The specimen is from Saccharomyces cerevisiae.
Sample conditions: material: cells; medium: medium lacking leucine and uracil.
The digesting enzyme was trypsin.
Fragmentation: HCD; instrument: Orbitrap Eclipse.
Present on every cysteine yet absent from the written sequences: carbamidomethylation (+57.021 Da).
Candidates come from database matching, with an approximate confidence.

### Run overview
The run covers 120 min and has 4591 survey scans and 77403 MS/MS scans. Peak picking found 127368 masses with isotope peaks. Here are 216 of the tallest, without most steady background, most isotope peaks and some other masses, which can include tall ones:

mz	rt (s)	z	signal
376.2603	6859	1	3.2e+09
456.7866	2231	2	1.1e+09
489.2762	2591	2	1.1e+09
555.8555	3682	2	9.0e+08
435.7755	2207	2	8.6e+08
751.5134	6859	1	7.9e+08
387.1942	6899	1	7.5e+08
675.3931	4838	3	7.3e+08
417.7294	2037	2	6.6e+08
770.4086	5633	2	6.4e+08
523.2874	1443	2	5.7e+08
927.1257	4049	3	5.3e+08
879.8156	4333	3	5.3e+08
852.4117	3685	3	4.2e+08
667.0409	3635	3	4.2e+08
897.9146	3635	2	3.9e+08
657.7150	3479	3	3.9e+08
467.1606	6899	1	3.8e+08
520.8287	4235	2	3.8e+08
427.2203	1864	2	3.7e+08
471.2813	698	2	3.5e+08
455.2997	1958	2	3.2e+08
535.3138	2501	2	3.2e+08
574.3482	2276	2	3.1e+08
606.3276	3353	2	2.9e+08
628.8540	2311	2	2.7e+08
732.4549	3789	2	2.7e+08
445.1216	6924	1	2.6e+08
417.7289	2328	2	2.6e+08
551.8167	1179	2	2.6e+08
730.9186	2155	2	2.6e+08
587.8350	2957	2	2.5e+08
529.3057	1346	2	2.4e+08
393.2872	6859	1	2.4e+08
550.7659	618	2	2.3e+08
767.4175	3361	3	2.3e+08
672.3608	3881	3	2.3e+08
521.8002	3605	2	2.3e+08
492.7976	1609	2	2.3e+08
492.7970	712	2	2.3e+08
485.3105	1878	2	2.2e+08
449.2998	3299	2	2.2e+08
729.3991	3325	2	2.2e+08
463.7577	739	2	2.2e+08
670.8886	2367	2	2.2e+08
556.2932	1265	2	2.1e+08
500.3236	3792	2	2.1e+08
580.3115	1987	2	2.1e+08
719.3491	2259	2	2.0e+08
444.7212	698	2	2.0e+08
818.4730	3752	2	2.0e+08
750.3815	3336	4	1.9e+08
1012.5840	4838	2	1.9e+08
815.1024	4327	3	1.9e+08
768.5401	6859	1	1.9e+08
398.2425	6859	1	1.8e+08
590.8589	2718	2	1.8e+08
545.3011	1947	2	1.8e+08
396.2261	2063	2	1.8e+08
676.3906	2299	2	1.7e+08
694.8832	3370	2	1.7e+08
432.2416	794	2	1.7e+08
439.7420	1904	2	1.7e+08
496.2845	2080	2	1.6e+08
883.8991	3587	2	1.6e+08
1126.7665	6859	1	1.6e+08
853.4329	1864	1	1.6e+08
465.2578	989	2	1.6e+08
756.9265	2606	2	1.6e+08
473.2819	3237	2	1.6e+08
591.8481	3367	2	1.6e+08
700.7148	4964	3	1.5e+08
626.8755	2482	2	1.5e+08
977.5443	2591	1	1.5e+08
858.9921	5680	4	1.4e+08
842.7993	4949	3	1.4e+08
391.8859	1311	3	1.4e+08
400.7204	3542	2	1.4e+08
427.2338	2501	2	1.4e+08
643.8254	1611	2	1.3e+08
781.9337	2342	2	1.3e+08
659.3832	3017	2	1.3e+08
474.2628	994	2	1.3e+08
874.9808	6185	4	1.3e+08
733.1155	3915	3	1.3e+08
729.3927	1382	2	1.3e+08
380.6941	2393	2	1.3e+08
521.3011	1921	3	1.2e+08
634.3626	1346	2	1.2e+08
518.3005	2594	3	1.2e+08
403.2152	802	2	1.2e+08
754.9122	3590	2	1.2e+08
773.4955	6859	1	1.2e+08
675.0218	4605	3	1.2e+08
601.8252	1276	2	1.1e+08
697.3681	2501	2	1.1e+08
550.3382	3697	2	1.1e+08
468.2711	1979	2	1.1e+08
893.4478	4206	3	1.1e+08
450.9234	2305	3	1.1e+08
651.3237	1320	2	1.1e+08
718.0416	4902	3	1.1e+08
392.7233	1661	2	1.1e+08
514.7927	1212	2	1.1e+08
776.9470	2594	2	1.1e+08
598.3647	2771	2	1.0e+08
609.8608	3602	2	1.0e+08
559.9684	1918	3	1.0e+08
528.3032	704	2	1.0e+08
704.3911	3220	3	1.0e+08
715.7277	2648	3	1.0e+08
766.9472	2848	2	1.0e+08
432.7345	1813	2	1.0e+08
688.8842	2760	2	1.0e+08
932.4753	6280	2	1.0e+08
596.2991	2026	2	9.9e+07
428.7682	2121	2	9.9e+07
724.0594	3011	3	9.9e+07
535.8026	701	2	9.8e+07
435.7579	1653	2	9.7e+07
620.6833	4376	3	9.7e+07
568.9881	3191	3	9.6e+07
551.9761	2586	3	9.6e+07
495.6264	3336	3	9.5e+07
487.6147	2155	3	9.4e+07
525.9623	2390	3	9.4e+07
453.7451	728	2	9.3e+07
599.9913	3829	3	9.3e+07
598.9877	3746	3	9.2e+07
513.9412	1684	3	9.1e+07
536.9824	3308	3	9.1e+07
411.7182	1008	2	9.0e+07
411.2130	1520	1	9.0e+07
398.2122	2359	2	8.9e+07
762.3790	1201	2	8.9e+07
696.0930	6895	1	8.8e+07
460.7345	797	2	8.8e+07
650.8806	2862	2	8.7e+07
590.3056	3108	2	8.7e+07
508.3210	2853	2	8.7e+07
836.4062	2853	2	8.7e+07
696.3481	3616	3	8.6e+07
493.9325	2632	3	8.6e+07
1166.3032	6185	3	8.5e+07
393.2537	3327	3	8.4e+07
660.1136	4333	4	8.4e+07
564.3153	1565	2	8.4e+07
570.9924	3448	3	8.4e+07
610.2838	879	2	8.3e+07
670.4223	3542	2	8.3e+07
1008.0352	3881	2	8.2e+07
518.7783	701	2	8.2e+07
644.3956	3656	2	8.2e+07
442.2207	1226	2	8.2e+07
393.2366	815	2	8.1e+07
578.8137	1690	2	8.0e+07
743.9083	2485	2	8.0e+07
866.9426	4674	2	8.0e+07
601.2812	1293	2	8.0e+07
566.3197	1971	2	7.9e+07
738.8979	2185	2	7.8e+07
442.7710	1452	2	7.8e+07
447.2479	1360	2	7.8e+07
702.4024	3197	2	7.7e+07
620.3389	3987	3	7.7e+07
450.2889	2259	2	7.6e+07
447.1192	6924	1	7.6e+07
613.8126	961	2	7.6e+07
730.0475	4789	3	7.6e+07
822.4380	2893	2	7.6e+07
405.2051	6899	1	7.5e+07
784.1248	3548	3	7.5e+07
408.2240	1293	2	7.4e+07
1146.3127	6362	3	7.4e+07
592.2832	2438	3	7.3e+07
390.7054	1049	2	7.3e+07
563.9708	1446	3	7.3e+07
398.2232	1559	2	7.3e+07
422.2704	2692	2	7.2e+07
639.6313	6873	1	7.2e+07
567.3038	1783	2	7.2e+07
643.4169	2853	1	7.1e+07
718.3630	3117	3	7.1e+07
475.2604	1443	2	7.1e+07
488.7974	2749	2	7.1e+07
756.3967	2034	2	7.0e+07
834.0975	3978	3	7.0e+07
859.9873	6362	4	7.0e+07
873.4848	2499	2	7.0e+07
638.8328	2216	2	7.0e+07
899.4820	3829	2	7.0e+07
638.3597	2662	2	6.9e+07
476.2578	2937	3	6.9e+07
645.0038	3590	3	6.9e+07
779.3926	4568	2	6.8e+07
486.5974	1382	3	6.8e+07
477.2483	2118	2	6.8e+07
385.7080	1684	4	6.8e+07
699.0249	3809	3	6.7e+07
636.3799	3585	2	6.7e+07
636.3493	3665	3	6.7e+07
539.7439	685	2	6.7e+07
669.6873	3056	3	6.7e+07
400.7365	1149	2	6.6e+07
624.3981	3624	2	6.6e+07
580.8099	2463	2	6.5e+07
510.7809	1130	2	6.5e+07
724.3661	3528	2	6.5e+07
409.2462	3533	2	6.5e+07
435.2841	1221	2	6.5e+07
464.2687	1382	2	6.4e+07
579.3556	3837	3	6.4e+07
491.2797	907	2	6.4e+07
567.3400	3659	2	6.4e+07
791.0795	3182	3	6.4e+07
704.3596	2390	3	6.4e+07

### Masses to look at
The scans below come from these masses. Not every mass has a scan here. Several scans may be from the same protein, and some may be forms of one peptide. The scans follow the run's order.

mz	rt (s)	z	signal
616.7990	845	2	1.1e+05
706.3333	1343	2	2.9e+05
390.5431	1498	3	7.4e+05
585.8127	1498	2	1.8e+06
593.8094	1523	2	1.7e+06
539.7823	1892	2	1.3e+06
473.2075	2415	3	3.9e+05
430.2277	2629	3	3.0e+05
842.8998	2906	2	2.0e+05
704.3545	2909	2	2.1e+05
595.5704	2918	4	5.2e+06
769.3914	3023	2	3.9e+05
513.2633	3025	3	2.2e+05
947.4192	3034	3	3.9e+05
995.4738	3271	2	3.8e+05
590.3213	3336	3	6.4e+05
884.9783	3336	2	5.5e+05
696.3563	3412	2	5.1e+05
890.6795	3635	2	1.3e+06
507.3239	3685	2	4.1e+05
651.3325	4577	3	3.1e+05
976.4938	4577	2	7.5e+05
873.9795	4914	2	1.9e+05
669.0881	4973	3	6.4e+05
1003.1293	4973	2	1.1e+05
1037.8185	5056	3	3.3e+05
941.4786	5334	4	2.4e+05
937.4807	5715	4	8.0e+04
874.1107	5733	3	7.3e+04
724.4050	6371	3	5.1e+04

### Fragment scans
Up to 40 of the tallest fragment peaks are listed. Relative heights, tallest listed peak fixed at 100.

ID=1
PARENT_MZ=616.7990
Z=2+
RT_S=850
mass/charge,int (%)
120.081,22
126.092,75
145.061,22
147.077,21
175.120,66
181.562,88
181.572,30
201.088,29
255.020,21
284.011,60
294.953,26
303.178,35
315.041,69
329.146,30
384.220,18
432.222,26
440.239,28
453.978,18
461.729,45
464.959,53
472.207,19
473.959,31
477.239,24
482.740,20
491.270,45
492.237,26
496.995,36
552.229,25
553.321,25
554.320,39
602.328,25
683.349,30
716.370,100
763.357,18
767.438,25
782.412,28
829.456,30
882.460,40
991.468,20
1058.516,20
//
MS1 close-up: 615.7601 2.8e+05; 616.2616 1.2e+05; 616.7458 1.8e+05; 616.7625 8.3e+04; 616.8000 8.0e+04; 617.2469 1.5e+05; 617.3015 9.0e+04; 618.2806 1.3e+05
Proposed sequence: SSDNINK[+42.0106]EGAR (0.99)
Identified fragments: 126.092: immonium K(ac)-NH3, 147.077: a2, 175.120: y1, 303.178: y3, 432.222: y4, 602.328: y5, 716.370: y6, 829.456: y7, 1058.516: y9

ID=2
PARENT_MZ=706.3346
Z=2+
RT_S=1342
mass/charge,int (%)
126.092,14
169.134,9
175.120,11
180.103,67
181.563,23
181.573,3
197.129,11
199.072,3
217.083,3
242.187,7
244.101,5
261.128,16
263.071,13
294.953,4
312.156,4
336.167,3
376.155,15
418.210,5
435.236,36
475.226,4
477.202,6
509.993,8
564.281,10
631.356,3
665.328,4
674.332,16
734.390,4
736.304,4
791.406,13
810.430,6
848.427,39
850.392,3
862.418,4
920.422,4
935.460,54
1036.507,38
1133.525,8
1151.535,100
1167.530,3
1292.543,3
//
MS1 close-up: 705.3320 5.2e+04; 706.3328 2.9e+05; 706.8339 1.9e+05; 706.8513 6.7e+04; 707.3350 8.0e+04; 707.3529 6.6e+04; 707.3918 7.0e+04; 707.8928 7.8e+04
Proposed sequence: LM[+15.9949]DTSGGK[+42.0106]EPYR (0.99)
Identified fragments: 126.092: immonium K(ac)-NH3, 175.120: y1, 197.129: b2-CH4SO, 199.072: DT-H2O internal, 217.083: DT internal, 261.128: b2, 263.071: M[+15.9949]D internal, 312.156: b3-CH4SO, 376.155: b3, 418.210: y3-NH3, 435.236: y3, 477.202: b4, 564.281: y4, 674.332: precursor-CH4SO 2+, 734.390: y5, 791.406: y6, 848.427: y7, 935.460: y8, 1036.507: y9, 1133.525: y10-H2O, 1151.535: y10

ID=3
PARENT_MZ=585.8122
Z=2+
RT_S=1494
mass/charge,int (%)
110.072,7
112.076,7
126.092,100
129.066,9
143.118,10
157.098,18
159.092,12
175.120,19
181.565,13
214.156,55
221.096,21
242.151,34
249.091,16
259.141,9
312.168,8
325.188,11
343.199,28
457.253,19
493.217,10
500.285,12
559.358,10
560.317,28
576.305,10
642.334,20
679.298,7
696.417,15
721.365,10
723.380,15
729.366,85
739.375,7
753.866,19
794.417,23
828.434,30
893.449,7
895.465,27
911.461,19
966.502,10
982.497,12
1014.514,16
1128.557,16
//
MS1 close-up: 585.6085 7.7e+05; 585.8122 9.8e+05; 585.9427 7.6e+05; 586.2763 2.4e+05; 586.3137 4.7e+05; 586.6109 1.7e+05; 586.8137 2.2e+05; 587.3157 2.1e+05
Proposed sequence: ECALHTLK[+42.0106]R isolated at M+1 (0.60); alternatively something else (0.40)
Identified fragments: 110.072: immonium H, 126.092: immonium K(ac)-NH3, 143.118: immonium K(ac), 175.120: y1, 559.358: y4, 576.305: precursor-H2O 2+, 696.417: y5

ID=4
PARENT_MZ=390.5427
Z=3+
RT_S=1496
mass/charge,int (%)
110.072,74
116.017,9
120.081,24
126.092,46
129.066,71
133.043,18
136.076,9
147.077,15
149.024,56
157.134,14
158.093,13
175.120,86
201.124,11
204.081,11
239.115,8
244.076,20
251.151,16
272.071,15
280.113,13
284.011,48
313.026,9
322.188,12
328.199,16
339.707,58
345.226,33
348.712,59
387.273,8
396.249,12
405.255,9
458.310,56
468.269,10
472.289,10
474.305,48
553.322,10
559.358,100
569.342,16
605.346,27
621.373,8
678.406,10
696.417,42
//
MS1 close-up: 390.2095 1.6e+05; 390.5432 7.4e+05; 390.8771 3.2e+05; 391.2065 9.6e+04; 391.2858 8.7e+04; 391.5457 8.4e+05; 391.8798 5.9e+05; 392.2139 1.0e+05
Proposed sequence: ECALHTLK[+42.0106]R (0.99)
Identified fragments: 110.072: immonium H, 126.092: immonium K(ac)-NH3, 133.043: immonium C(cam), 158.093: y1-NH3, 175.120: y1, 239.115: HT internal, 251.151: LH internal, 272.071: b2-H2O, 322.188: ALH internal, 328.199: y2-NH3, 339.707: y5-H2O 2+, 345.226: y2, 348.712: y5 2+, 396.249: y6-H2O 2+, 405.255: y6 2+, 458.310: y3, 559.358: y4, 678.406: y5-H2O, 696.417: y5

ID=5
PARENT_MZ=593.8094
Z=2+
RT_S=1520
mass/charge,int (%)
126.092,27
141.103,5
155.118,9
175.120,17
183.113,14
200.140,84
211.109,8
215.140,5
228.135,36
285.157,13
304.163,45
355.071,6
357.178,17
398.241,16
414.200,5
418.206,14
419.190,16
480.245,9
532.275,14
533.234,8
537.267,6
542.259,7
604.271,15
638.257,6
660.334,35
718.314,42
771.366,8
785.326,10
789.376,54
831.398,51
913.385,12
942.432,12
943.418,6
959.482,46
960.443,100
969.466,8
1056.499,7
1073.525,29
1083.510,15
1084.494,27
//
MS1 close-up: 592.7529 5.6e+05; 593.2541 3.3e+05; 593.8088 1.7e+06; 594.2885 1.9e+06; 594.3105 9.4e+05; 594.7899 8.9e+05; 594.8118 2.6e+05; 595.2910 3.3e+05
Proposed sequence: INK[+42.0106]EQIDER (0.99)
Identified fragments: 126.092: immonium K(ac)-NH3, 175.120: y1, 200.140: a2, 211.109: b2-NH3, 228.135: b2, 285.157: NK[+42.0106] internal, 304.163: y2, 398.241: b3, 414.200: NK[+42.0106]E internal, 419.190: y3, 480.245: y7 2+, 532.275: y4, 537.267: y8 2+, 542.259: NK[+42.0106]EQ internal, 660.334: y5, 771.366: y6-H2O, 789.376: y6, 959.482: y7, 1056.499: y8-NH3, 1073.525: y8
Likely interfering peptide: NIELNADNER [z=2] - 357.178: b3, 418.206: y3, 533.234: y4, 604.271: y5, 718.314: y6, 831.398: y7, 960.443: y8

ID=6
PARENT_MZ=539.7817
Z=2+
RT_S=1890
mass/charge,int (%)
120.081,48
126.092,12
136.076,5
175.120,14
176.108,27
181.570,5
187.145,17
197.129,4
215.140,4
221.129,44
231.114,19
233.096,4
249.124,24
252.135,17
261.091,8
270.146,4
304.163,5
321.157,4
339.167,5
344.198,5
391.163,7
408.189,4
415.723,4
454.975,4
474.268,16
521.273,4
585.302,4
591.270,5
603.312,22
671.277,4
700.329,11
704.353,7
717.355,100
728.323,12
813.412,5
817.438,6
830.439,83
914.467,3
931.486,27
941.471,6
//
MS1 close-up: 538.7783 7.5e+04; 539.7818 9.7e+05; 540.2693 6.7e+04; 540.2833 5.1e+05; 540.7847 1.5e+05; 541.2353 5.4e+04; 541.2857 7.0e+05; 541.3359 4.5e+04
Proposed sequence: FTINEK[+42.0106]ER (0.99)
Identified fragments: 120.081: immonium F, 126.092: immonium K(ac)-NH3, 175.120: y1, 187.145: TI-CO internal, 197.129: TI-H2O internal, 215.140: TI internal, 221.129: a2, 231.114: b2-H2O, 249.124: b2, 304.163: y2, 344.198: b3-H2O, 415.723: y6 2+, 474.268: y3, 585.302: y4-H2O, 603.312: y4, 700.329: y5-NH3, 717.355: y5, 813.412: y6-NH3, 830.439: y6, 914.467: y7-NH3, 931.486: y7

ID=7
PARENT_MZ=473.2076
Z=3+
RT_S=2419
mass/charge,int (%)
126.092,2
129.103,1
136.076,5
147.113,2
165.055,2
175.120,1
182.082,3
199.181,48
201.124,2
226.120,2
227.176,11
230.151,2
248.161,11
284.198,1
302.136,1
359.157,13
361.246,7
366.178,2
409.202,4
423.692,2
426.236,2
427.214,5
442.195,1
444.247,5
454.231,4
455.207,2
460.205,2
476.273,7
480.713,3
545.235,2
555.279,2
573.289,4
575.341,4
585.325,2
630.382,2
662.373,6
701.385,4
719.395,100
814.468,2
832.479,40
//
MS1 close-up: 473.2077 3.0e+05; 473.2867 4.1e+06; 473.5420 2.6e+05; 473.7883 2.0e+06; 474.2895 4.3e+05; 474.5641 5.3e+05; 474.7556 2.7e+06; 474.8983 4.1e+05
Proposed sequence: DLHVEHDNEFY (0.90)
Identified fragments: 136.076: immonium Y, 182.082: y1, 201.124: a2, 366.178: b3, 423.692: b7 2+, 480.713: b8 2+, 545.235: b9 2+
Likely interfering peptide: ILGSVDITK [z=2] - 147.113: y1, 227.176: b2, 248.161: y2, 284.198: b3, 361.246: y3, 476.273: y4, 575.341: y5, 585.325: b6, 662.373: y6, 719.395: y7, 832.479: y8

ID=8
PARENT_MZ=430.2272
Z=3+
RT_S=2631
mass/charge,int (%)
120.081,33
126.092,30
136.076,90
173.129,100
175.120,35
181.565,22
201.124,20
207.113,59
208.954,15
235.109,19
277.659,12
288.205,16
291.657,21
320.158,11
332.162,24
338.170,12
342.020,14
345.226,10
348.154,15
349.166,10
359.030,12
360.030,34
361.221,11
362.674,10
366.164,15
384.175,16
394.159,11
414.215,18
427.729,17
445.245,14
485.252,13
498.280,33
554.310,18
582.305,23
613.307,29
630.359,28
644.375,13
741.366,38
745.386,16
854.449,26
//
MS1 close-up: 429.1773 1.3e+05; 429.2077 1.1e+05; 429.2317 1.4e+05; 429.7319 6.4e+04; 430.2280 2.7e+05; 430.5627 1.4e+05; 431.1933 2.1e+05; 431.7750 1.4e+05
Proposed sequence: SLSFLQDHSVR (0.99)
Identified fragments: 120.081: immonium F, 173.129: a2, 175.120: y1, 201.124: b2, 361.221: y3, 362.674: y6-NH3 2+, 427.729: y7 2+, 498.280: y4, 613.307: y5, 741.366: y6, 854.449: y7

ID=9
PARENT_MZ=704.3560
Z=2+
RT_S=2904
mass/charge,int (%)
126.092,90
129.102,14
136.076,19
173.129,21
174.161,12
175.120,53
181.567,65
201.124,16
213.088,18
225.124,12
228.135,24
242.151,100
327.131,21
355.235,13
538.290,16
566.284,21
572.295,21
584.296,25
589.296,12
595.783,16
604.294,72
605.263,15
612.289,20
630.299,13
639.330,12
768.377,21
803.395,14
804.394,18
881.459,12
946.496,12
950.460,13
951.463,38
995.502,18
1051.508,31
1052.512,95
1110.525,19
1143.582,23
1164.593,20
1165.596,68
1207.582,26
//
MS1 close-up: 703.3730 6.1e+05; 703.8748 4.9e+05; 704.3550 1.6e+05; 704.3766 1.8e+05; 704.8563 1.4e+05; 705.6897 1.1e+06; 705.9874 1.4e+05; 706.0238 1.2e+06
Proposed sequence: VTPDNLEM[+15.9949]FK[+42.0106]R (0.99)
Identified fragments: 126.092: immonium K(ac)-NH3, 173.129: a2, 175.120: y1, 201.124: b2, 327.131: PDN internal, 572.295: y9-CH4SO 2+, 595.783: y9-NH3 2+, 604.294: y9 2+, 639.330: y4, 768.377: y5, 881.459: y6, 995.502: y7, 1110.525: y8, 1143.582: y9-CH4SO, 1207.582: y9

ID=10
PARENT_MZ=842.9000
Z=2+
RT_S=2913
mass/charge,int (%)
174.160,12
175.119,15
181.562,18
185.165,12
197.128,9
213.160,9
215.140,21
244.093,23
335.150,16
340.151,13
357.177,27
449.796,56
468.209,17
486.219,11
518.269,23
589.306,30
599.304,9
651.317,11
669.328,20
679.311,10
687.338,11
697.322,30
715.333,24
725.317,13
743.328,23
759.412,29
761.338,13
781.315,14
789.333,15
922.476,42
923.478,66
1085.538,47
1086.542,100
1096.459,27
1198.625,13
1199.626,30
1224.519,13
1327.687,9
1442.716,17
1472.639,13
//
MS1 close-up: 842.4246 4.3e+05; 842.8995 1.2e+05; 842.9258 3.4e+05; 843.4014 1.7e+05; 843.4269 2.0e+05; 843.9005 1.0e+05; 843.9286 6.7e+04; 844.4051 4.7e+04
Proposed sequence: VITFQSDITTEDCR (0.90)
Identified fragments: 175.119: y1, 185.165: a2, 213.160: b2, 335.150: y2, 781.315: y6, 1096.459: y9, 1224.519: y10, 1472.639: y12

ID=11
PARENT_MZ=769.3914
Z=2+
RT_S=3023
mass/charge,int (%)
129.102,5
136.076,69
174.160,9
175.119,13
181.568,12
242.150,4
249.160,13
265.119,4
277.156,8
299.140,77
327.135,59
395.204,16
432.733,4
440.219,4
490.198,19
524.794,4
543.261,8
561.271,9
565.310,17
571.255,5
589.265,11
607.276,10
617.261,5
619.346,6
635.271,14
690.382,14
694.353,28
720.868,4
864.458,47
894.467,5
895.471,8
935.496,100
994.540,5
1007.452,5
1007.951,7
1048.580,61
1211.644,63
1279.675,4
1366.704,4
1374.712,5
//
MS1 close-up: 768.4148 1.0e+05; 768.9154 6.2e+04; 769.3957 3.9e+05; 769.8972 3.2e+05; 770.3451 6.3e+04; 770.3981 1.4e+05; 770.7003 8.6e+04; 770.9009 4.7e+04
Proposed sequence: YYYLAK[+42.0106]EK[+42.0106]GYR (0.90)
Identified fragments: 136.076: immonium Y, 175.119: y1, 242.150: AK[+42.0106] internal, 249.160: YL-CO internal, 277.156: YL internal, 299.140: a2, 327.135: b2, 395.204: y3, 432.733: y6 2+, 440.219: YYL internal, 490.198: b3, 524.794: y8 2+, 565.310: y4, 694.353: y5, 864.458: y6, 935.496: y7, 1048.580: y8, 1211.644: y9, 1374.712: y10

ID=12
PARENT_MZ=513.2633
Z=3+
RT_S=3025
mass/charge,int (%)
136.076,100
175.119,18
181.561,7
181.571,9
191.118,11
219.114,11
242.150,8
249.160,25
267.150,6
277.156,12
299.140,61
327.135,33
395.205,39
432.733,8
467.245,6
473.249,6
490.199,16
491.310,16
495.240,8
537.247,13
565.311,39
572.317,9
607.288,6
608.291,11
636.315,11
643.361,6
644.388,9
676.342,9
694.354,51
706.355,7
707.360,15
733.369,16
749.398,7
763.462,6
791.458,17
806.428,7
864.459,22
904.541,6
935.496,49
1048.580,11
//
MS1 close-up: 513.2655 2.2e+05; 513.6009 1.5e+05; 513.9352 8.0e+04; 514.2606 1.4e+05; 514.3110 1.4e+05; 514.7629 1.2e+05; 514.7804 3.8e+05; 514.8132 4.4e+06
The same neutral mass as scan 11, at another charge and at about the same time. The peaks in common include that scan's y1, y3, y4, y5, y6, y6 2+, y7 and y8.
Proposed sequence: YYYLAK[+42.0106]EK[+42.0106]GYR (0.90)
Identified fragments: 136.076: immonium Y, 175.119: y1, 242.150: AK[+42.0106] internal, 249.160: YL-CO internal, 277.156: YL internal, 299.140: a2, 327.135: b2, 395.205: y3, 432.733: y6 2+, 490.199: b3, 565.311: y4, 676.342: y5-H2O, 694.354: y5, 864.459: y6, 935.496: y7, 1048.580: y8

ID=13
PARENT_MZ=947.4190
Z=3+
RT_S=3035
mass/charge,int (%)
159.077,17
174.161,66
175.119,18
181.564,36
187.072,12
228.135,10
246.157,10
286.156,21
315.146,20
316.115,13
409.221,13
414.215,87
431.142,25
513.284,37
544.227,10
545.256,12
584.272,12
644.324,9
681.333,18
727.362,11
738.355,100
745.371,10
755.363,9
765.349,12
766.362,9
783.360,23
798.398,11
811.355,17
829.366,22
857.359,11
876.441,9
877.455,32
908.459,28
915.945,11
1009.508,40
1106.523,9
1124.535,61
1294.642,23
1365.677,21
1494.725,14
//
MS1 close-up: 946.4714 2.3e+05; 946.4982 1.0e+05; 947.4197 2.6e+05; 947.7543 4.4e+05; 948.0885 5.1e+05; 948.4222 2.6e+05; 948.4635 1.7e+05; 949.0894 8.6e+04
Proposed sequence: DAEDLGDVEEDSAEAK[+42.0106]DTK[+42.0106]GGSQYAR (0.90)
Identified fragments: 159.077: a2, 175.119: y1, 187.072: b2, 228.135: K[+42.0106]G internal, 246.157: y2, 316.115: b3, 409.221: y3, 431.142: b4, 544.227: b5, 681.333: y6, 738.355: y7, 908.459: y8, 1009.508: y9, 1106.523: y10-H2O, 1124.535: y10, 1294.642: y11, 1365.677: y12, 1494.725: y13

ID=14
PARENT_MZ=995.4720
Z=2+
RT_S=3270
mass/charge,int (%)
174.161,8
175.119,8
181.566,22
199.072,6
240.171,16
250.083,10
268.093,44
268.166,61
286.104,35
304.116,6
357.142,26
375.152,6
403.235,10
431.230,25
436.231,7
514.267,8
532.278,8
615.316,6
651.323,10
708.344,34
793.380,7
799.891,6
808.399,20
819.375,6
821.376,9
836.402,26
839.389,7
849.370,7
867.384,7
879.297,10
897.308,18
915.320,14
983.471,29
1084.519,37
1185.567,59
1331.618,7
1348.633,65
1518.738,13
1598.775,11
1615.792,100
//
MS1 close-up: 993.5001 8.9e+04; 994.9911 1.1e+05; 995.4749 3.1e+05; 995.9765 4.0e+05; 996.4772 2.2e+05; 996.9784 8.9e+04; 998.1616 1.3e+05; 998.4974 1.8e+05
Proposed sequence: [+42.0106]-SSSAPK[+42.0106]YTTFQGSQNFR (0.99)
Identified fragments: 175.119: y1, 199.072: b2-H2O, 240.171: PK[+42.0106]-CO internal, 268.166: PK[+42.0106] internal, 286.104: b3-H2O, 304.116: b3, 357.142: b4-H2O, 375.152: b4, 431.230: PK[+42.0106]Y internal, 436.231: y3, 532.278: PK[+42.0106]YT internal, 651.323: y5, 708.344: y6, 799.891: y13-NH3 2+, 808.399: y13 2+, 819.375: y7-NH3, 836.402: y7, 983.471: y8, 1084.519: y9, 1185.567: y10, 1348.633: y11, 1518.738: y12, 1598.775: y13-NH3, 1615.792: y13

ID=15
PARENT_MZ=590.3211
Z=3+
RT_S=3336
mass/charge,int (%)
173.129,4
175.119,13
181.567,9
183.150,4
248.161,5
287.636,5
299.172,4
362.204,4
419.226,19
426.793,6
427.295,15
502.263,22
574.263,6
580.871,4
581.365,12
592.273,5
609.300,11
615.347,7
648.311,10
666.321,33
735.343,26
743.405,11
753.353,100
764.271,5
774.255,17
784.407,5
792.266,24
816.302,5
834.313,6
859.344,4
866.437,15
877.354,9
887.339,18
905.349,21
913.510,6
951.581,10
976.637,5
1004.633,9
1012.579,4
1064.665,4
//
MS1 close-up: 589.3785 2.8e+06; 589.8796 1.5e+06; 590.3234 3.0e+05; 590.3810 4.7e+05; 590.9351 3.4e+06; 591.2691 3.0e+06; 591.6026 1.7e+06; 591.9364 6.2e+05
Proposed sequence: TEENLAVVK[+42.0106]QIPTER (0.90)
Identified fragments: 175.119: y1, 299.172: y5-H2O 2+, 502.263: y4, 615.347: y5, 743.405: y6, 913.510: y7, 1012.579: y8

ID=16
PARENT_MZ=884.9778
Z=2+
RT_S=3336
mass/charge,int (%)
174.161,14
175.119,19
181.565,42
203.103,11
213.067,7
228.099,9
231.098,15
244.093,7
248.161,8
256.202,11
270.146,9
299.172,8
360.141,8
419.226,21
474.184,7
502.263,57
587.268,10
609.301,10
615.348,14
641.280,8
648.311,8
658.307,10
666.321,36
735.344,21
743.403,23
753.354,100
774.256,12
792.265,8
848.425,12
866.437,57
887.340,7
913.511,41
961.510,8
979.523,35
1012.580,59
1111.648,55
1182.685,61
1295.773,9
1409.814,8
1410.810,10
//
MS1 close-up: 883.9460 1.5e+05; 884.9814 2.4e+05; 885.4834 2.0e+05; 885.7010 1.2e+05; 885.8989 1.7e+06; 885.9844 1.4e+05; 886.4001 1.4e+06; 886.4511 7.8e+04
The same neutral mass as scan 15, in a different charge state and at about the same time. The peaks in common include scan 15's y1, y4, y5, y6, y7 and y8.
Proposed sequence: TEENLAVVK[+42.0106]QIPTER (0.99)
Identified fragments: 175.119: y1, 203.103: a2, 231.098: b2, 244.093: EN internal, 299.172: K[+42.0106]Q internal, 360.141: b3, 474.184: b4, 502.263: y4, 587.268: b5, 615.348: y5, 641.280: b6-NH3, 658.307: b6, 743.403: y6, 913.511: y7, 1012.580: y8, 1111.648: y9, 1182.685: y10, 1295.773: y11, 1409.814: y12, 1410.810: y12 isotope

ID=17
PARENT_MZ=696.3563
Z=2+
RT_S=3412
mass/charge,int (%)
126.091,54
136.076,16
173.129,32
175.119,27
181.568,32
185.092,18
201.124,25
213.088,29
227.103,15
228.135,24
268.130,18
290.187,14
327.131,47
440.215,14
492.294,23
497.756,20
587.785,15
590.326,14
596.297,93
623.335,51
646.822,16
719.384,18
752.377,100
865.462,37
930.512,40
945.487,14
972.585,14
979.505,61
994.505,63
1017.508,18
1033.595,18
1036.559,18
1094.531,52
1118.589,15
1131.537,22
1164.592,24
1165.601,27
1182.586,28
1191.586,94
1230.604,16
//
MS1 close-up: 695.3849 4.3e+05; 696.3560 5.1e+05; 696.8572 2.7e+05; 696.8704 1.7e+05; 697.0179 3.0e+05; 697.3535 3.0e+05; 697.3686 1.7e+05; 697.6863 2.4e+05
Compared with scan 9, the neutral mass is about 16.00 Da lighter. Shared peaks include scan 9's b2 and y1. Moved by the same mass: that scan's y4 to 623.335, y5 to 752.377, y6 to 865.462, y7 to 979.505, y8 to 1094.531.
Proposed sequence: VTPDNLEMFK[+42.0106]R (0.99)
Identified fragments: 126.091: immonium K(ac)-NH3, 173.129: a2, 175.119: y1, 185.092: PD-CO internal, 201.124: b2, 213.088: PD internal, 228.135: NL internal, 327.131: PDN internal, 440.215: PDNL internal, 492.294: y3, 587.785: y9-NH3 2+, 596.297: y9 2+, 623.335: y4, 646.822: y10 2+, 752.377: y5, 865.462: y6, 979.505: y7, 1094.531: y8, 1191.586: y9

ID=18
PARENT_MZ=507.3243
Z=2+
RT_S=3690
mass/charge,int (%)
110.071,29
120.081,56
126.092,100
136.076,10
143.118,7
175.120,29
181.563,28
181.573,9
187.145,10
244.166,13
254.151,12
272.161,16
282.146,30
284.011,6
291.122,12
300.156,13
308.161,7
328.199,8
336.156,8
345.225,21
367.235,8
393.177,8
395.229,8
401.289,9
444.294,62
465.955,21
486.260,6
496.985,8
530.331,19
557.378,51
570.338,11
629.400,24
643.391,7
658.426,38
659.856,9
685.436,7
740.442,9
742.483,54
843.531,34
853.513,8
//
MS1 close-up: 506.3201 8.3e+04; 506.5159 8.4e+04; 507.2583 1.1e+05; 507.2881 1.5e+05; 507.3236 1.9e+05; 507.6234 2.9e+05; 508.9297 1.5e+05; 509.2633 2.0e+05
Proposed sequence: K[+42.0106]TLVELIR (0.99)
Identified fragments: 126.092: immonium K(ac)-NH3, 143.118: a1, 175.120: y1, 244.166: a2, 254.151: b2-H2O, 272.161: b2, 367.235: b3-H2O, 401.289: y3, 530.331: y4, 629.400: y5, 742.483: y6, 843.531: y7

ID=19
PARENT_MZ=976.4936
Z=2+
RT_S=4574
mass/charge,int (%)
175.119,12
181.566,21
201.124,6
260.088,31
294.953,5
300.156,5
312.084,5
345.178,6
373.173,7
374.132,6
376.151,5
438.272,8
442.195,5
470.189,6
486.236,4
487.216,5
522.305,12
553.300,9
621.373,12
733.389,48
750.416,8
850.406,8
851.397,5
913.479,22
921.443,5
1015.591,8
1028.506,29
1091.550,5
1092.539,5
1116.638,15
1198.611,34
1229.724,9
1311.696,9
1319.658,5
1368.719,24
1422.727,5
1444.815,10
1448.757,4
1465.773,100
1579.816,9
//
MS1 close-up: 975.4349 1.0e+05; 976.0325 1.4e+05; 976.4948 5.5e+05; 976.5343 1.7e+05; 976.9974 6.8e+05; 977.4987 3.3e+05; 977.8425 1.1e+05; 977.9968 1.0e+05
Proposed sequence: SGDLNPGLK[+42.0106]DYEVSFLR (0.99)
Identified fragments: 175.119: y1, 260.088: b3, 345.178: a4, 373.173: b4, 438.272: PGLK[+42.0106] internal, 470.189: b5-NH3, 487.216: b5, 522.305: y4, 553.300: PGLK[+42.0106]D internal, 621.373: y5, 733.389: y12 2+, 750.416: y6, 913.479: y7, 1028.506: y8, 1198.611: y9, 1311.696: y10, 1368.719: y11, 1448.757: y12-NH3, 1465.773: y12, 1579.816: y13

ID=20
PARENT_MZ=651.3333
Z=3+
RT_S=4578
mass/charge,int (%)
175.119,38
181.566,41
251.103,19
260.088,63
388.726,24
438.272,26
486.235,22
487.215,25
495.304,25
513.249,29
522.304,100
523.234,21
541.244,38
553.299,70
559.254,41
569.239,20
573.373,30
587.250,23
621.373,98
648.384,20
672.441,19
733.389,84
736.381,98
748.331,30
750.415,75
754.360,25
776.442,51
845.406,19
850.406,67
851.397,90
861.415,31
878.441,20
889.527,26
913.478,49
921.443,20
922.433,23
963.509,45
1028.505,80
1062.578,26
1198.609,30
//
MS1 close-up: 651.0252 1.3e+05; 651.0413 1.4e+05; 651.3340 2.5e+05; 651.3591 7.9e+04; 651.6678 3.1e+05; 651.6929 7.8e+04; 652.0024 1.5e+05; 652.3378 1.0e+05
The same neutral mass as scan 19, at another charge and at about the same time. Shared peaks include scan 19's y1, y4, y5, y6, y7, y8, y9 and y12 2+.
Proposed sequence: SGDLNPGLK[+42.0106]DYEVSFLR (0.99)
Identified fragments: 175.119: y1, 260.088: b3, 438.272: PGLK[+42.0106] internal, 487.215: b5, 522.304: y4, 553.299: PGLK[+42.0106]D internal, 621.373: y5, 733.389: y12 2+, 750.415: y6, 913.478: y7, 1028.505: y8, 1198.609: y9

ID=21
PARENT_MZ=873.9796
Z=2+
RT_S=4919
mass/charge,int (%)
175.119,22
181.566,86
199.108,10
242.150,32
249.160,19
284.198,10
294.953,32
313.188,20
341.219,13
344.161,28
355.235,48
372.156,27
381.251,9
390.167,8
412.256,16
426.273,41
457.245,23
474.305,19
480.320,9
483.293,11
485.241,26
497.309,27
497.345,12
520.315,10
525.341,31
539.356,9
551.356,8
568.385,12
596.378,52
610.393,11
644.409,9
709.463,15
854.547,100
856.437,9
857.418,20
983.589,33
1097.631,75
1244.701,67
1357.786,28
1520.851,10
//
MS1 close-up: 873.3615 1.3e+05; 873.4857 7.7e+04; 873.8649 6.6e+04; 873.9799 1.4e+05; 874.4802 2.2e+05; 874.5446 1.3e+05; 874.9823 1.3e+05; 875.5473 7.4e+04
Proposed sequence: EPYLFNEPLK[+42.0106]SIVR (0.99)
Identified fragments: 175.119: y1, 199.108: a2, 284.198: LK[+42.0106] internal, 372.156: b3-H2O, 381.251: PLK[+42.0106] internal, 390.167: b3, 474.305: y4, 483.293: y8-H2O 2+, 485.241: b4-H2O, 644.409: y5, 854.547: y7, 983.589: y8, 1097.631: y9, 1244.701: y10, 1357.786: y11, 1520.851: y12

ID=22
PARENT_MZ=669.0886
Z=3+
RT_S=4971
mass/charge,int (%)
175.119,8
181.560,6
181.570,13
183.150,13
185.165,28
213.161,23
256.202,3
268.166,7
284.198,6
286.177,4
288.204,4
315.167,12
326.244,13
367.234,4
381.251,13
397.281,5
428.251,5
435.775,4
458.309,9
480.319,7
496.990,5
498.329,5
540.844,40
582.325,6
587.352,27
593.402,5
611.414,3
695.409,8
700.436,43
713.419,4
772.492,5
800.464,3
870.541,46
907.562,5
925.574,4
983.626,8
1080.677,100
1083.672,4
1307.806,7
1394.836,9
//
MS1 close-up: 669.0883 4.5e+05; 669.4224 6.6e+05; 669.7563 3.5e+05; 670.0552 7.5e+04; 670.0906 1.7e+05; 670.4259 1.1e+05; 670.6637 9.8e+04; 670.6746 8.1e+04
Proposed sequence: IVLATLSGK[+42.0106]PIK[+42.0106]IEK[+42.0106]IR (0.90)
Identified fragments: 175.119: y1, 185.165: a2, 213.161: b2, 256.202: IK[+42.0106]-CO internal, 268.166: K[+42.0106]P internal, 284.198: IK[+42.0106] internal, 286.177: LAT internal, 288.204: y2, 315.167: SGK[+42.0106] internal, 326.244: b3, 381.251: K[+42.0106]PI internal, 397.281: b4, 428.251: LSGK[+42.0106] internal, 435.775: y6 2+, 458.309: y3, 480.319: b5-H2O, 498.329: b5, 540.844: y8 2+, 587.352: y4, 593.402: b6-H2O, 611.414: b6, 700.436: y5, 870.541: y6, 907.562: b9-H2O, 925.574: b9, 983.626: y7, 1080.677: y8, 1307.806: y10, 1394.836: y11

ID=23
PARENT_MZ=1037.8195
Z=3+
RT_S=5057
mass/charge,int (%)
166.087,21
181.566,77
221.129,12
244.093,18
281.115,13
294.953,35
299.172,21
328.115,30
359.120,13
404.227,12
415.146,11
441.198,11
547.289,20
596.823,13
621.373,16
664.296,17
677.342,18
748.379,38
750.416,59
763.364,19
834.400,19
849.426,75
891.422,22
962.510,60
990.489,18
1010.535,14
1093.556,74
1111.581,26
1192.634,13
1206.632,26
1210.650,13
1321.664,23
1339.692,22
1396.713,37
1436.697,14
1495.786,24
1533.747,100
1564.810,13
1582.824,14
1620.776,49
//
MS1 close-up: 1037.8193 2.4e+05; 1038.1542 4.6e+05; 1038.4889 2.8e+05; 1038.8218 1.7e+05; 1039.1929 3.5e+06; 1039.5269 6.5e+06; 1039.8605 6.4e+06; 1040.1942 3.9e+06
Proposed sequence: no peptide assigned

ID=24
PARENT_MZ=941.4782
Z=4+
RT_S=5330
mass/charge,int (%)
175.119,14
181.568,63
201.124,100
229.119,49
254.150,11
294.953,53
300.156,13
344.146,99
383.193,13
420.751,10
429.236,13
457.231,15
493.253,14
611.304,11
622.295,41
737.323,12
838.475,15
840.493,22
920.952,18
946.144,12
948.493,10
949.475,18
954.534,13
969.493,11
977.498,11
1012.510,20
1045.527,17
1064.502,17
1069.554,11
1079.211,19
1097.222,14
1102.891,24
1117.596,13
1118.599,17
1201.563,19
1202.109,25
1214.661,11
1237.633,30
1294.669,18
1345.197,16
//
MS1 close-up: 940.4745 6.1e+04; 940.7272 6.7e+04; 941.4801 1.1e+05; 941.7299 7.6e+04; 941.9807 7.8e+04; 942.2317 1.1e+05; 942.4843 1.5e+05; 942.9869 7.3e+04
Proposed sequence: DIDIATVEAM[+15.9949]TLAHQLALGQK[+42.0106]NK[+42.0106]HDLVDEGFNR (0.70); alternatively something else (0.30)
Identified fragments: 175.119: y1, 201.124: a2, 229.119: b2, 300.156: DIA internal, 344.146: b3, 429.236: a4, 457.231: b4, 493.253: y4, 611.304: b6-H2O, 622.295: y5, 737.323: y6, 920.952: y15 2+, 949.475: y8, 969.493: y25 3+, 977.498: y16 2+, 1012.510: y26 3+, 1045.527: y27 3+, 1064.502: y9, 1069.554: y18 2+, 1079.211: y28 3+, 1102.891: y29 3+, 1201.563: y10, 1202.109: y20 2+, 1237.633: y21 2+

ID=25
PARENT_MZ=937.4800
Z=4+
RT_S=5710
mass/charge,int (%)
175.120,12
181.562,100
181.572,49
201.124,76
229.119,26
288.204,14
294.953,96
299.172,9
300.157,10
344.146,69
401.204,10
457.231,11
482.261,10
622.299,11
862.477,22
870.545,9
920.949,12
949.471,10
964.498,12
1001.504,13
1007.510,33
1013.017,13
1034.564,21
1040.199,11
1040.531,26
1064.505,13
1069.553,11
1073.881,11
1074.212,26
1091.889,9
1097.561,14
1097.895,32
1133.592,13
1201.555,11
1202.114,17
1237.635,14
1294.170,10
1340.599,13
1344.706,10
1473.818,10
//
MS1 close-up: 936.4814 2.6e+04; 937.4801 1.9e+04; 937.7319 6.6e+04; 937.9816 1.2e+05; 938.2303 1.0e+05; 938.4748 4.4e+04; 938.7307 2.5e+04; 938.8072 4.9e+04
Proposed sequence: DIDIATVEAMTLAHQLALGQK[+42.0106]NK[+42.0106]HDLVDEGFNR (0.65); alternatively something else (0.35)
Identified fragments: 175.120: y1, 201.124: a2, 229.119: b2, 299.172: QK[+42.0106] internal, 300.157: DIA internal, 344.146: b3, 401.204: DIAT internal, 457.231: b4, 622.299: y5, 920.949: y15 2+, 949.471: y8, 1013.017: y17 2+, 1040.199: y27 3+, 1040.531: y27 3+ isotope, 1064.505: y9, 1069.553: y18 2+, 1073.881: y28 3+, 1074.212: y28 3+ isotope, 1097.561: y29 3+, 1097.895: y29 3+ isotope, 1133.592: y19 2+, 1201.555: y10, 1202.114: y20 2+, 1237.635: y21 2+, 1294.170: y22 2+, 1344.706: y23 2+

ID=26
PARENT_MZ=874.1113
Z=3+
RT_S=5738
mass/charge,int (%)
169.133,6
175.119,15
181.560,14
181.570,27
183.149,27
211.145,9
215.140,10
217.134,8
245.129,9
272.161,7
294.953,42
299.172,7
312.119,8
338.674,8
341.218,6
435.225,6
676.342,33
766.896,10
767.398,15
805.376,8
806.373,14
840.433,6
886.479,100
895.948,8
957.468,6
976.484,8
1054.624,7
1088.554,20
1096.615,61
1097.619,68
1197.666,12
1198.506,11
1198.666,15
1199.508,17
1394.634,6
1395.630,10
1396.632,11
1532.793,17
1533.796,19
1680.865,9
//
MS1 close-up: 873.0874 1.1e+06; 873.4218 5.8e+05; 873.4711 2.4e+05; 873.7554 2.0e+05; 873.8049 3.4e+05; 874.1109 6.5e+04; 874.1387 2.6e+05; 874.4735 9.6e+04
Proposed sequence: LEGDDIAVQFPFSLSFLQDHSVR (0.60); alternatively something else (0.40)
Identified fragments: 175.119: y1, 215.140: a2, 272.161: a3, 766.896: y13 2+, 767.398: y13 2+ isotope, 840.433: y14 2+, 895.948: y15-NH3 2+, 1088.554: y9, 1532.793: b14, 1533.796: b14 isotope

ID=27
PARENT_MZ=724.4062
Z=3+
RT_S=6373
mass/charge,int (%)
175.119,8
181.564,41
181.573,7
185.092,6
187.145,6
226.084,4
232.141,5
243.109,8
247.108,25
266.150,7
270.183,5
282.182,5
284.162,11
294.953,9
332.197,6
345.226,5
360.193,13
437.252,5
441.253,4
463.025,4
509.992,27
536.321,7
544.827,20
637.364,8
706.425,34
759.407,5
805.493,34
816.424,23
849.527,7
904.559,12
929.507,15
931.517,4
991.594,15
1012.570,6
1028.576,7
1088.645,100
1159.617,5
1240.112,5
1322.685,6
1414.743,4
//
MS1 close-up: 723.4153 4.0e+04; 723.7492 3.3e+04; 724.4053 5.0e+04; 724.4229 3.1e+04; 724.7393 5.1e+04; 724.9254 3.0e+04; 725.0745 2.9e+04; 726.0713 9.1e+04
Proposed sequence: NQLPLAIVYMVIGK[+42.0106]EDIGR (0.99)
Identified fragments: 175.119: y1, 226.084: b2-NH3, 232.141: y2, 243.109: b2, 270.183: VIG internal, 282.182: PLA internal, 345.226: y3, 637.364: b6, 759.407: y6, 816.424: y7, 849.527: b8, 929.507: y8, 1028.576: y9, 1159.617: y10, 1322.685: y11

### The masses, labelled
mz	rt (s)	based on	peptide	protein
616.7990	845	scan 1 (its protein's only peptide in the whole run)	SSDNINK[+42.0106]EGAR	SPC29 (rests on one peptide)
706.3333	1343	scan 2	LM[+15.9949]DTSGGK[+42.0106]EPYR	ROT2
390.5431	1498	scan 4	ECALHTLK[+42.0106]R	RCL1
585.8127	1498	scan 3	ECALHTLK[+42.0106]R isolated at M+1 (uncertain)	RCL1, if the peptide is right
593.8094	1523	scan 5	INK[+42.0106]EQIDER	RCL1
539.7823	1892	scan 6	FTINEK[+42.0106]ER	ROT2
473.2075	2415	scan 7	DLHVEHDNEFY	RPD3
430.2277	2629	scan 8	SLSFLQDHSVR	ROT2
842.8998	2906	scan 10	VITFQSDITTEDCR	SPB1
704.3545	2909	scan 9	VTPDNLEM[+15.9949]FK[+42.0106]R	RPD3
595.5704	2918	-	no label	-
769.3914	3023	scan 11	YYYLAK[+42.0106]EK[+42.0106]GYR	SPB1
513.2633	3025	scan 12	YYYLAK[+42.0106]EK[+42.0106]GYR	SPB1
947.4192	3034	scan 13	DAEDLGDVEEDSAEAK[+42.0106]DTK[+42.0106]GGSQYAR	RPD3
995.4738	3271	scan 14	[+42.0106]-SSSAPK[+42.0106]YTTFQGSQNFR	RCL1
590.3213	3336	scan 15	TEENLAVVK[+42.0106]QIPTER	YBL055C
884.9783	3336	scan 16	TEENLAVVK[+42.0106]QIPTER	YBL055C
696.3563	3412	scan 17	VTPDNLEMFK[+42.0106]R	RPD3
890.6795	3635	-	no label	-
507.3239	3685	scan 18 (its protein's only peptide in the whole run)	K[+42.0106]TLVELIR	PNT1 (rests on one peptide)
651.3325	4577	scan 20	SGDLNPGLK[+42.0106]DYEVSFLR	RCL1
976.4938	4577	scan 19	SGDLNPGLK[+42.0106]DYEVSFLR	RCL1
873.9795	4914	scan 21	EPYLFNEPLK[+42.0106]SIVR	ROT2
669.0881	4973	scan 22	IVLATLSGK[+42.0106]PIK[+42.0106]IEK[+42.0106]IR	RCL1
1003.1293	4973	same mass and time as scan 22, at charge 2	IVLATLSGK[+42.0106]PIK[+42.0106]IEK[+42.0106]IR	RCL1
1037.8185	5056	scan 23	no label	-
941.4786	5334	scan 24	DIDIATVEAM[+15.9949]TLAHQLALGQK[+42.0106]NK[+42.0106]HDLVDEGFNR (uncertain)	SPB1, if the peptide is right
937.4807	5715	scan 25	DIDIATVEAMTLAHQLALGQK[+42.0106]NK[+42.0106]HDLVDEGFNR (uncertain)	SPB1, if the peptide is right
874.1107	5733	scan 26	LEGDDIAVQFPFSLSFLQDHSVR (uncertain)	ROT2, if the peptide is right
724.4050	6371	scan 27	NQLPLAIVYMVIGK[+42.0106]EDIGR	RCL1

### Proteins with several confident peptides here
- Scans 2, 6, 8 and 21: 4 peptides of Glucosidase 2 subunit alpha (ROT2, P38138). These scans cover residues 92-110, 283-294 and 681-694 of its 954 residues. Scan 26 may belong here too.
- Scans 4, 5, 14, 19, 20, 22 and 27: 6 peptides of rRNA processing protein RCL1 (RCL1, Q08096). These scans cover residues 2-18, 21-54, 148-156, 292-310 and 313-321 of its 367 residues. Scan 3 may belong here too.
- Scans 7, 9, 13 and 17: 3 peptides of Histone deacetylase RPD3 (RPD3, P32561). These scans cover residues 89-99 and 397-433 of its 433 residues.
- Scans 10, 11 and 12: 2 peptides of 27S pre-rRNA (guanosine(2922)-2'-O)-methyltransferase (SPB1, P25582). These scans cover residues 16-26 and 88-101 of its 841 residues. Scans 24 and 25 may belong here too.